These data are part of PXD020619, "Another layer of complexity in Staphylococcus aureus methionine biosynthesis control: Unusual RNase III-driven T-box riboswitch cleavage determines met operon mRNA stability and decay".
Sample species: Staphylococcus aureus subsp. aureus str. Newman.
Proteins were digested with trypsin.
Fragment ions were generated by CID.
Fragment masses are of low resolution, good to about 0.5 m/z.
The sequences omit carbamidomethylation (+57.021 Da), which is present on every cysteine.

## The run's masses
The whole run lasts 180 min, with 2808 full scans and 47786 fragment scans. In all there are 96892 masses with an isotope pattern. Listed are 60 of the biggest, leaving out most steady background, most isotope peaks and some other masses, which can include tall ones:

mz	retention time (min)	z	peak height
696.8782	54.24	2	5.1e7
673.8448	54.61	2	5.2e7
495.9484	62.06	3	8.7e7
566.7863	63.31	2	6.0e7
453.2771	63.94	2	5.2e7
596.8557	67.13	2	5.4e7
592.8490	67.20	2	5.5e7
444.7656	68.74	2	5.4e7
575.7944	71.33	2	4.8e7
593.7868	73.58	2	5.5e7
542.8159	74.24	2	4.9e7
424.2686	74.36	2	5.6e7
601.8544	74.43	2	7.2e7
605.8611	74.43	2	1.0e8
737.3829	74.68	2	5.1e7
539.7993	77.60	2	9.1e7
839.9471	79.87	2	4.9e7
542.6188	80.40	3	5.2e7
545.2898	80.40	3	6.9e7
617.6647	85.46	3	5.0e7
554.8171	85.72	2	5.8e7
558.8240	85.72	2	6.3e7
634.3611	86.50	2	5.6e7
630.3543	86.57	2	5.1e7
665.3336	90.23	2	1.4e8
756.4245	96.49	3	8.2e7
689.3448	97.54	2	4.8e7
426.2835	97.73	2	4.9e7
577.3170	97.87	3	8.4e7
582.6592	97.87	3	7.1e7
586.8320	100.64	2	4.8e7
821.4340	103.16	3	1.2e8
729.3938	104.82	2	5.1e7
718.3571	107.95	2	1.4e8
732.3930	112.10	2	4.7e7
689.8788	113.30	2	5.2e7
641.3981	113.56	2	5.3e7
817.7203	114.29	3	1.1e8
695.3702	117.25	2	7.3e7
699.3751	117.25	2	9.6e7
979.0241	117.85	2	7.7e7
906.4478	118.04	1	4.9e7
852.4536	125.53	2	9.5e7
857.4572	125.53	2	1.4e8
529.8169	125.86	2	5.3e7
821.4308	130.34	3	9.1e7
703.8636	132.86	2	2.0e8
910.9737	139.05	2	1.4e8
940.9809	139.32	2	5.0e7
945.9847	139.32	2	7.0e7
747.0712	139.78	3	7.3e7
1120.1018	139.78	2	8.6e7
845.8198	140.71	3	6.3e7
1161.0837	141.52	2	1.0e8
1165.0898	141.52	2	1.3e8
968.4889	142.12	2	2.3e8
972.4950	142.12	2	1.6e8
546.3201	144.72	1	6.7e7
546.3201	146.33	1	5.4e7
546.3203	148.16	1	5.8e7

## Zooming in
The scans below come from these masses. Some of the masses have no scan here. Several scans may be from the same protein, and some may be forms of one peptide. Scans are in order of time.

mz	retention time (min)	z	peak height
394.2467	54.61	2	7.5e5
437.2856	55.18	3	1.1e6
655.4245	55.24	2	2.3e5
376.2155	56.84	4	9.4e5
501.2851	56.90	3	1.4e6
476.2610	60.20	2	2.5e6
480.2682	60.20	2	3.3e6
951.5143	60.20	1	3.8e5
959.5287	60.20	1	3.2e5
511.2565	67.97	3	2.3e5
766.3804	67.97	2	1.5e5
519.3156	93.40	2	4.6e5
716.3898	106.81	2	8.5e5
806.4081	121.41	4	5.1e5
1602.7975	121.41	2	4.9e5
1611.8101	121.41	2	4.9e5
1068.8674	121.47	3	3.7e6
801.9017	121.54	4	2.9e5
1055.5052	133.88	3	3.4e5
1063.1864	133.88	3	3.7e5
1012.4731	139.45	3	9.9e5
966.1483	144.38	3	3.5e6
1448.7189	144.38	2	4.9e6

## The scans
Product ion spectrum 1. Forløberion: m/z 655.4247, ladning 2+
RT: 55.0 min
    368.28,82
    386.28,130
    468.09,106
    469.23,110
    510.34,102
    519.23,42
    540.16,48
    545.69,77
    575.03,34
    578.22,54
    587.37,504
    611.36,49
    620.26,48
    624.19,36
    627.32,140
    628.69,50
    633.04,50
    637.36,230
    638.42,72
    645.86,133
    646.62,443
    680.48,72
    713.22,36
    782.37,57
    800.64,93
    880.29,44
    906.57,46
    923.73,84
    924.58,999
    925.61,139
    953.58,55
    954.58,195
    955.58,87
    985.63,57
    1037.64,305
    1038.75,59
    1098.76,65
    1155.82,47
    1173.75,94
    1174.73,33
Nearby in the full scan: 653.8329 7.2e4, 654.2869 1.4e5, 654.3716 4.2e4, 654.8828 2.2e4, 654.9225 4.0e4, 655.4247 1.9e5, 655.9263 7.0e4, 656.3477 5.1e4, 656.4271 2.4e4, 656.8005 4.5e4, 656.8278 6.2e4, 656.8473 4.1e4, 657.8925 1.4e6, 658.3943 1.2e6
First choice: K[Label:13C(6)15N(2)]K[Label:13C(6)15N(2)]LPFGIGQIGK[Label:13C(6)15N(2)]
Reliability: high, 99%
Peak annotations:
- 368.28: b3-H2O+
- 386.28: b3+
- 510.34: y5+
- 587.37: y11++
- 646.62: parent-H2O++
- 680.48: y7+
- 800.64: b7+
- 906.57: y9-H2O+
- 924.58: y9+
- 925.61: y9+ isotope
- 985.63: b9+
- 1037.64: y10+
- 1038.75: y10+ isotope
- 1098.76: b10+
- 1155.82: b11+
- 1173.75: y11+
- 1174.73: y11+ isotope

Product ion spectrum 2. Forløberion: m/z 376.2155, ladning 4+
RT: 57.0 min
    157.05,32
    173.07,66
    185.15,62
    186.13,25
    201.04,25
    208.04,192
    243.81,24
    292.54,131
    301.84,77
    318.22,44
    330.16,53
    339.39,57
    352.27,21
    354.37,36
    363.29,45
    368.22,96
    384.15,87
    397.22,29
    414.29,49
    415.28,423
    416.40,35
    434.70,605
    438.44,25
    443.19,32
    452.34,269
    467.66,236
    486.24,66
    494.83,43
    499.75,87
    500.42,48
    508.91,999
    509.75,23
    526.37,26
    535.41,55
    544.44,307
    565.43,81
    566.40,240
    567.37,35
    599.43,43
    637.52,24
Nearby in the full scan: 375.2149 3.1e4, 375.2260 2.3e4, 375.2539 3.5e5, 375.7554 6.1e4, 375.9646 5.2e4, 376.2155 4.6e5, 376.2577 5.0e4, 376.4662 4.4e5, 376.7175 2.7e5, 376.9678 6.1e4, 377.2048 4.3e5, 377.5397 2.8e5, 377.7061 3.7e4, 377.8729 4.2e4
First choice: TVLHFHPALAPYK[Label:13C(6)15N(2)]
Reliability: high, 99%
Peak annotations:
- 173.07: a2+
- 201.04: b2+
- 208.04: y3++
- 318.22: y2+
- 368.22: b6++
- 384.15: y7++
- 415.28: y3+
- 416.40: y3+ isotope
- 434.70: y11+++
- 452.34: b8++
- 467.66: y12+++
- 486.24: y4+
- 499.75: b9-H2O++
- 508.91: b9++
- 526.37: y9++
- 544.44: b10++
- 599.43: y5+

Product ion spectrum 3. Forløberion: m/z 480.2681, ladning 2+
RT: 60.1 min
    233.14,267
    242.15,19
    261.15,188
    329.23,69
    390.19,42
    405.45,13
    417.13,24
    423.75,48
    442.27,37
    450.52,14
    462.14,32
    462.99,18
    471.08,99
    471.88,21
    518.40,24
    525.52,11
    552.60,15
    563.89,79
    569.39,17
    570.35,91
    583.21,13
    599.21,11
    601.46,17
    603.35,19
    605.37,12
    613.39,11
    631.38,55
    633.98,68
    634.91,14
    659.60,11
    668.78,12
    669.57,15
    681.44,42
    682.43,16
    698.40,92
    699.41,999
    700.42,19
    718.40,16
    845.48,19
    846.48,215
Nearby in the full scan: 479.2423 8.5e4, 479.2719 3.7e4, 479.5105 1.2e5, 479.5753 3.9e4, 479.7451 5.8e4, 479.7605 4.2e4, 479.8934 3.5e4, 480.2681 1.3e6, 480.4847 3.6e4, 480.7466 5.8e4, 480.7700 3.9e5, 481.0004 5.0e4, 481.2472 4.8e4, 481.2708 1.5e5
First choice: IFEQLSSK[Label:13C(6)15N(2)]
Reliability: high, 99%
Peak annotations:
- 233.14: a2+
- 261.15: b2+
- 329.23: y3+
- 390.19: b3+
- 423.75: y7++
- 442.27: y4+
- 471.08: parent-H2O++
- 518.40: b4+
- 570.35: y5+
- 631.38: b5+
- 681.44: y6-H2O+
- 699.41: y6+
- 846.48: y7+

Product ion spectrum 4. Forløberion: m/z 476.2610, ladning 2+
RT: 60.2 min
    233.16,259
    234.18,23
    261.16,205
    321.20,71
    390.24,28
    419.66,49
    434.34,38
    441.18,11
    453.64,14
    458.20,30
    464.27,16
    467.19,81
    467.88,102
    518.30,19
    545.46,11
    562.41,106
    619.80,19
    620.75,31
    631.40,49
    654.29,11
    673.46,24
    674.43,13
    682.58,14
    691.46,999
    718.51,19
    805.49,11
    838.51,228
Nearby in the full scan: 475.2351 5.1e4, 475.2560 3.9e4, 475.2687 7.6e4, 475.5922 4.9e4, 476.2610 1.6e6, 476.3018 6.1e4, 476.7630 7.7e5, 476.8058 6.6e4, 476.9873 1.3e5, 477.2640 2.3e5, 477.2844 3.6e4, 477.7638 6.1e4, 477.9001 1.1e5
Relative to scan 3, the neutral mass is about 8.01 Da lighter. Recurring here: scan 3's b2+, b3+, b4+ and b5+. Moved by the same mass: that scan's y3+ to 321.20, y4+ to 434.34, y5+ to 562.41, y6+ to 691.46, y7+ to 838.51.
First choice: IFEQLSSK
Reliability: high, 99%
Peak annotations:
- 233.16: a2+
- 234.18: y2+
- 261.16: b2+
- 321.20: y3+
- 390.24: b3+
- 419.66: y7++
- 434.34: y4+
- 467.19: parent-H2O++
- 518.30: b4+
- 562.41: y5+
- 631.40: b5+
- 673.46: y6-H2O+
- 691.46: y6+
- 805.49: b7+
- 838.51: y7+

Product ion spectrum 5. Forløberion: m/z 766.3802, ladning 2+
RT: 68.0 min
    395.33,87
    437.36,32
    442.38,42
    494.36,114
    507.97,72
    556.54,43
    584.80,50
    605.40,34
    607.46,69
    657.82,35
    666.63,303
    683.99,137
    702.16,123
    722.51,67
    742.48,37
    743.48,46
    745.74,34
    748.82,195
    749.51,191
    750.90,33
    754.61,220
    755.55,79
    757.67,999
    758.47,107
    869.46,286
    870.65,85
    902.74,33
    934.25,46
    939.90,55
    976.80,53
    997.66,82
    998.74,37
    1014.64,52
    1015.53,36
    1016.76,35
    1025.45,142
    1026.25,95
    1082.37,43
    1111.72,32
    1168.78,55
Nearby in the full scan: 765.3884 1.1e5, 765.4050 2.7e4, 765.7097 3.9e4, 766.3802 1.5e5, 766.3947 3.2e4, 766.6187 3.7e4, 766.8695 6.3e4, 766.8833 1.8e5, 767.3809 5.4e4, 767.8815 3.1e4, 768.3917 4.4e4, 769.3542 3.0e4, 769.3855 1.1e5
First choice: EAYGNKDFIVGYR
Reliability: high, 99%
Peak annotations:
- 395.33: y3+
- 494.36: y4+
- 556.54: y9++
- 607.46: y5+
- 666.63: y11++
- 702.16: y12++
- 754.61: y6+
- 755.55: y6+ isotope
- 757.67: parent-H2O++
- 869.46: y7+
- 870.65: y7+ isotope
- 997.66: y8+
- 998.74: y8+ isotope
- 1111.72: y9+
- 1168.78: y10+

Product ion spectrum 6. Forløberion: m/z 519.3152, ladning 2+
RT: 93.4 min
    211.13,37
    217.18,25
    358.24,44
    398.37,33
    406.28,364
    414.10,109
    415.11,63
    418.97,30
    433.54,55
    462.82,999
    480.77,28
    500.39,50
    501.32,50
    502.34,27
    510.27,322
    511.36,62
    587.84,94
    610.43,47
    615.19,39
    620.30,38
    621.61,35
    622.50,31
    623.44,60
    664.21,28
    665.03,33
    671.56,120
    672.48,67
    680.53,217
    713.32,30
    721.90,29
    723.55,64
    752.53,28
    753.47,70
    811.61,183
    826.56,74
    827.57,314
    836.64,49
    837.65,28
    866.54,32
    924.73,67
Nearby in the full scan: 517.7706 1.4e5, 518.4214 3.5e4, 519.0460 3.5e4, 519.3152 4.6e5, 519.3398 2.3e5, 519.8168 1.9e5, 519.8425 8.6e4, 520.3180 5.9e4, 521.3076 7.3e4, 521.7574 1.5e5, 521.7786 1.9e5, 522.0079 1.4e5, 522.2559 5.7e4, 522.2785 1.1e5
Relative to scan 1, this peptide measures about 272.22 Da lighter. Recurring here: scan 1's y7+ and y9+. Shifted by that mass: scan 1's b9+ to 713.32 (b7+ here), b10+ to 826.56 (b8+ here).
First choice: LPFGIGQIGK[Label:13C(6)15N(2)]
Reliability: high, 99%
Peak annotations:
- 211.13: b2+
- 358.24: b3+
- 414.10: y8++
- 462.82: y9++
- 500.39: a5+
- 623.44: y6+
- 680.53: y7+
- 713.32: b7+
- 826.56: b8+
- 827.57: y8+
- 866.54: b9-NH3+
- 924.73: y9+

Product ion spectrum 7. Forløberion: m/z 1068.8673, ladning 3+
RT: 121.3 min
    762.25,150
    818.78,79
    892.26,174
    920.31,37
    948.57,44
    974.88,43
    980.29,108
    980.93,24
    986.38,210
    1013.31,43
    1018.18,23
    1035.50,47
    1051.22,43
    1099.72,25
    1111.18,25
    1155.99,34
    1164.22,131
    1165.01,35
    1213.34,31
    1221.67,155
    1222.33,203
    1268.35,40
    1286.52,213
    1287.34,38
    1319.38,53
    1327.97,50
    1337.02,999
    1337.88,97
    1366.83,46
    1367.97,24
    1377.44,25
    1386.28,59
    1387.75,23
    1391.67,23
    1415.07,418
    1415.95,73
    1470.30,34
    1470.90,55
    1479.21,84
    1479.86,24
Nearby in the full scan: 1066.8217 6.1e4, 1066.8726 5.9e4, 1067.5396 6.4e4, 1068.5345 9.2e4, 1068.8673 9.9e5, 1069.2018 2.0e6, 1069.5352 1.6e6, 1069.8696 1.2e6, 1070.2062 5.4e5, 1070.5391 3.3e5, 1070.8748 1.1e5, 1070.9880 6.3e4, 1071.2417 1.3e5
First choice: TFQGVTEDSTNEIFLRPETAQGIFVNYK
Reliability: high, 99%
Peak annotations:
- 762.25: y13++
- 892.26: y15++
- 980.29: y26-H2O+++
- 986.38: y26+++
- 1013.31: y17++
- 1164.22: y20++
- 1221.67: y21++
- 1268.35: b23++
- 1286.52: y22++
- 1337.02: y23++
- 1366.83: y12+
- 1367.97: y12+ isotope
- 1386.28: y24++
- 1415.07: y25++
- 1479.21: y26++

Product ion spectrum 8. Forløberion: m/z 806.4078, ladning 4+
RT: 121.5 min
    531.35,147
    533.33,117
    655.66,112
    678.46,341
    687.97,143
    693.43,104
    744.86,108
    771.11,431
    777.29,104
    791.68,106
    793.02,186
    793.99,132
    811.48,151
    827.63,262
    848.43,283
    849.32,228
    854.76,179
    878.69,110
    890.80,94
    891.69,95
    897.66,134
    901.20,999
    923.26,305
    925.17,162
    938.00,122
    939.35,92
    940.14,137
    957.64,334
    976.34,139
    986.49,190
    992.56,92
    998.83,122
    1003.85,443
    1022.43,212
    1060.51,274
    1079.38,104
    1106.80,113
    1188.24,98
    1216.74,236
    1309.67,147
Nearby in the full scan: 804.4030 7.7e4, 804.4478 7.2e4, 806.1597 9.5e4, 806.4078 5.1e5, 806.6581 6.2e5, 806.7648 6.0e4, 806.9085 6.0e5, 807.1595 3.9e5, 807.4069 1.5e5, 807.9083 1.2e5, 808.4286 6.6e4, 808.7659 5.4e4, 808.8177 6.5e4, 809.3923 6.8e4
Against scan 7, the neutral mass is about 18.02 Da heavier. Shifted by that mass, divided by the ion's charge: that scan's y13++ to 771.11, y15++ to 901.20, y17++ to 1022.43.
First choice: TFQGVTEDSTNEIFLR[Label:13C(6)15N(4)]PETAQGIFVNYK[Label:13C(6)15N(2)]
Reliability: high, 99%
Peak annotations:
- 531.35: y4+
- 533.33: b5+
- 678.46: y5+
- 687.97: y12++
- 771.11: y13++
- 791.68: y6+
- 827.63: y14++
- 848.43: y7+
- 897.66: y23+++
- 901.20: y15++
- 925.17: b16++
- 957.64: y16++
- 976.34: y8+
- 1022.43: y17++
- 1079.38: y18++
- 1188.24: b21++
- 1216.74: b22++
- 1309.67: b12+

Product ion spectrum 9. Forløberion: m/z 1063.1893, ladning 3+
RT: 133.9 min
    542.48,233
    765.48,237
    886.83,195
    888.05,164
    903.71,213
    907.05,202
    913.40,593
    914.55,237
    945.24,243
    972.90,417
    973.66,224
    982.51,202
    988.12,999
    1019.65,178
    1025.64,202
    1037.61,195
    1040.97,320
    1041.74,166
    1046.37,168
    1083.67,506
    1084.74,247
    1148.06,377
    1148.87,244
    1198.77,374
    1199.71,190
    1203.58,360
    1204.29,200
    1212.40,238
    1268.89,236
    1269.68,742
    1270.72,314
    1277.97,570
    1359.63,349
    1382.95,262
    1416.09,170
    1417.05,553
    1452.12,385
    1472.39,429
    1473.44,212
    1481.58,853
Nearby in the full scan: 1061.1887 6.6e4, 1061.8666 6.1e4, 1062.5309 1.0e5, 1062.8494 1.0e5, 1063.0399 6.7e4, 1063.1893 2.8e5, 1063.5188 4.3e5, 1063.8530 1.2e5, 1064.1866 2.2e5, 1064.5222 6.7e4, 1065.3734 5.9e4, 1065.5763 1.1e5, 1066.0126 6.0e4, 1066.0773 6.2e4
First choice: LIEDYMQDVK[Label:13C(6)15N(2)]GDENFIADGLSFEQMK[Label:13C(6)15N(2)]K[Label:13C(6)15N(2)]
Reliability: high, 99%
Peak annotations:
- 542.48: y9++
- 765.48: b6+ or y13++
- 886.83: y15++
- 903.71: b15++
- 913.40: y7+
- 914.55: y7+ isotope
- 972.90: y17++
- 988.12: y25+++
- 1025.64: y26+++
- 1040.97: y18++
- 1083.67: y9+
- 1084.74: y9+ isotope
- 1148.06: y20++
- 1198.77: y10+
- 1199.71: y10+ isotope
- 1212.40: y21++
- 1268.89: y22-H2O++
- 1269.68: y11+
- 1270.72: y11+ isotope
- 1277.97: y22++
- 1359.63: y23++
- 1382.95: y12+
- 1417.05: y24++
- 1481.58: y25++

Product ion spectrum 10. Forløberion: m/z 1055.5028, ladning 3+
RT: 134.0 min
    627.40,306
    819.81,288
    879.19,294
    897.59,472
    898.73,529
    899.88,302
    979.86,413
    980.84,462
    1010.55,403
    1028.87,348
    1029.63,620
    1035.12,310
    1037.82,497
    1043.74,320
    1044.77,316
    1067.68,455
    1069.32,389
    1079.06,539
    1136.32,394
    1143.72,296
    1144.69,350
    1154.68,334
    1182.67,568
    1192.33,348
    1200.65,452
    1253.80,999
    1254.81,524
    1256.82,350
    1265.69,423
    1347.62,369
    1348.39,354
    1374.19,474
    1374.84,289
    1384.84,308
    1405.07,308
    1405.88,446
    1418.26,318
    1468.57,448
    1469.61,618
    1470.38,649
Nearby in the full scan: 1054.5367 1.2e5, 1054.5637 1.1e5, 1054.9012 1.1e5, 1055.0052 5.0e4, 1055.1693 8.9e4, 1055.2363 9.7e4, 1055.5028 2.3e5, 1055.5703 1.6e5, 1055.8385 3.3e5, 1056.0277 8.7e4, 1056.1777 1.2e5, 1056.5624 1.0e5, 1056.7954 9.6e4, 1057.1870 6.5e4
Relative to scan 9, the neutral mass is about 23.06 Da lighter. Shifted by that mass, divided by the ion's charge: that scan's y18++ to 1029.63, y21++ to 1200.65, y23++ to 1347.62, y24++ to 1405.07, y25++ to 1469.61.
First choice: LIEDYMQDVKGDEN[Deamidated]FIADGLSFEQMKK
Reliability: medium, 80%
Other candidates: LIEDYMQ[Deamidated]DVKGDENFIADGLSFEQMKK (very low, 5%)
These differ only in where the modification sits.
Peak annotations for the leading candidate:
- 879.19: y15++
- 897.59: y7+
- 1010.55: y8+
- 1029.63: y18++
- 1067.68: y9+
- 1079.06: y19++
- 1182.67: y10+
- 1200.65: y21++
- 1253.80: y11+
- 1254.81: y11+ isotope
- 1347.62: y23++
- 1405.07: y24++
- 1469.61: y25++

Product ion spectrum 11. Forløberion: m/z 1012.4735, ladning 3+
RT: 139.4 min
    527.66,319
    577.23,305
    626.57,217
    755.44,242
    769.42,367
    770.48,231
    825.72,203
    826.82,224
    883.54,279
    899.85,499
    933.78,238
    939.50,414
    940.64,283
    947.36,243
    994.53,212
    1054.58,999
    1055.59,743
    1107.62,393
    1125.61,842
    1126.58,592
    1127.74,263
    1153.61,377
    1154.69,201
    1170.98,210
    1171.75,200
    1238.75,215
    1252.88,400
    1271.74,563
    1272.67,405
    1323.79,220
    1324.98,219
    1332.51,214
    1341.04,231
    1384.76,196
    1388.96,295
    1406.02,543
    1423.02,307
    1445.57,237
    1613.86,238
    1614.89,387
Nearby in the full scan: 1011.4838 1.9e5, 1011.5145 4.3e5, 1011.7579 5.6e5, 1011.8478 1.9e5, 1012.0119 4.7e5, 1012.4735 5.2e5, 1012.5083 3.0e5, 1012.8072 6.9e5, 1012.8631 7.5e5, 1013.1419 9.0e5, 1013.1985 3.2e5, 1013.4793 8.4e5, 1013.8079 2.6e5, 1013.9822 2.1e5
First choice: LIEDYMQDVKGDENFIADGLSFEQMK
Reliability: fairly high, 90%
Peak annotations:
- 769.42: y6+
- 770.48: y6+ isotope
- 825.72: b14++
- 899.85: b15++
- 939.50: y8+
- 940.64: y8+ isotope
- 947.36: b16-H2O++ or b16-NH3++
- 1054.58: y9+
- 1055.59: y9+ isotope
- 1107.62: b9+
- 1125.61: y10+
- 1126.58: y10+ isotope
- 1238.75: y11+
- 1341.04: y23++
- 1445.57: b25++

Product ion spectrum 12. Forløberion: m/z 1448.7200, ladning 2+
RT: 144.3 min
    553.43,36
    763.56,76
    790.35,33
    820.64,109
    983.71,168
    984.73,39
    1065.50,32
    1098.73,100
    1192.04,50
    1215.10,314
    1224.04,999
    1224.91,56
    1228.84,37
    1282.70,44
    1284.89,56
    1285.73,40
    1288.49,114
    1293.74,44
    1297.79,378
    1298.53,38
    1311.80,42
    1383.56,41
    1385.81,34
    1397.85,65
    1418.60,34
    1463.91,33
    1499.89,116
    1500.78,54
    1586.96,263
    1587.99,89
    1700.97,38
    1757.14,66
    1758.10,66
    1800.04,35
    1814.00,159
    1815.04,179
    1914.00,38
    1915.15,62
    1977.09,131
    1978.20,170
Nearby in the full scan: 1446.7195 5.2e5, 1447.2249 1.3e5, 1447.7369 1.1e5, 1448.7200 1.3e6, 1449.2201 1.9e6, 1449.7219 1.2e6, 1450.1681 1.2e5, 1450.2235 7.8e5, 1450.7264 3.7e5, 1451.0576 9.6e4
First choice: GFVFPGSDIYGGLSNTWDYGPLGVELK[Label:13C(6)15N(2)]
Reliability: high, 99%
Peak annotations:
- 553.43: y5+
- 763.56: y7+
- 820.64: y8+
- 983.71: y9+
- 984.73: y9+ isotope
- 1065.50: b10-H2O+
- 1098.73: y10+
- 1224.04: y23++
- 1282.70: a13+
- 1284.89: y11+
- 1285.73: y11+ isotope
- 1288.49: y24-H2O++
- 1293.74: b13-NH3+
- 1385.81: y12+
- 1397.85: b14+
- 1499.89: y13+
- 1500.78: y13+ isotope
- 1586.96: y14+
- 1587.99: y14+ isotope
- 1757.14: y16+
- 1758.10: y16+ isotope
- 1814.00: y17+
- 1815.04: y17+ isotope
- 1914.00: b18+
- 1977.09: y18+
- 1978.20: y18+ isotope

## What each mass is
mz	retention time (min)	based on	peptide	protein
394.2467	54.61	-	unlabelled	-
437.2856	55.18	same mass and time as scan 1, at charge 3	K[Label:13C(6)15N(2)]K[Label:13C(6)15N(2)]LPFGIGQIGK[Label:13C(6)15N(2)]	glyQS
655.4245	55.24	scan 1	K[Label:13C(6)15N(2)]K[Label:13C(6)15N(2)]LPFGIGQIGK[Label:13C(6)15N(2)]	glyQS
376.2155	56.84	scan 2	TVLHFHPALAPYK[Label:13C(6)15N(2)]	glyQS
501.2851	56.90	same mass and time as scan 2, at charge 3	TVLHFHPALAPYK[Label:13C(6)15N(2)]	glyQS
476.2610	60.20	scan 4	IFEQLSSK	glyQS
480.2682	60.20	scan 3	IFEQLSSK[Label:13C(6)15N(2)]	glyQS
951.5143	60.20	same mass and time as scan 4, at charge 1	IFEQLSSK	glyQS
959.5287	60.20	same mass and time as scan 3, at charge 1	IFEQLSSK[Label:13C(6)15N(2)]	glyQS
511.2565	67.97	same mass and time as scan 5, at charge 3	EAYGNKDFIVGYR	NADH-dependent flavin oxidoreductase (A0A0H3KBS1)
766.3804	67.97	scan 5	EAYGNKDFIVGYR	NADH-dependent flavin oxidoreductase (A0A0H3KBS1)
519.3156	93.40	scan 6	LPFGIGQIGK[Label:13C(6)15N(2)]	glyQS
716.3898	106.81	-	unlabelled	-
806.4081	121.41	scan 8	TFQGVTEDSTNEIFLR[Label:13C(6)15N(4)]PETAQGIFVNYK[Label:13C(6)15N(2)]	glyQS
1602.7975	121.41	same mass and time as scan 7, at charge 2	TFQGVTEDSTNEIFLRPETAQGIFVNYK	glyQS
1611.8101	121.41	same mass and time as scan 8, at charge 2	TFQGVTEDSTNEIFLR[Label:13C(6)15N(4)]PETAQGIFVNYK[Label:13C(6)15N(2)]	glyQS
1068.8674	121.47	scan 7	TFQGVTEDSTNEIFLRPETAQGIFVNYK	glyQS
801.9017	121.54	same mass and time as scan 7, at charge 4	TFQGVTEDSTNEIFLRPETAQGIFVNYK	glyQS
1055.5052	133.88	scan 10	LIEDYMQDVKGDEN[Deamidated]FIADGLSFEQMKK (site uncertain)	glyQS
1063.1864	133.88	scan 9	LIEDYMQDVK[Label:13C(6)15N(2)]GDENFIADGLSFEQMK[Label:13C(6)15N(2)]K[Label:13C(6)15N(2)]	glyQS
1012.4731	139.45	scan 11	LIEDYMQDVKGDENFIADGLSFEQMK	glyQS
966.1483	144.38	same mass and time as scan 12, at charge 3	GFVFPGSDIYGGLSNTWDYGPLGVELK[Label:13C(6)15N(2)]	glyQS
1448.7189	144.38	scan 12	GFVFPGSDIYGGLSNTWDYGPLGVELK[Label:13C(6)15N(2)]	glyQS

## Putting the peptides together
- Scans 1, 2, 3, 4, 6, 7, 8, 9, 10, 11 and 12: 8 peptides of Glycine--tRNA ligase (glyQS, A6QHA8). These scans cover residues 16-42, 102-128, 157-184, 192-203, 360-372 and 389-396 of its 463 residues.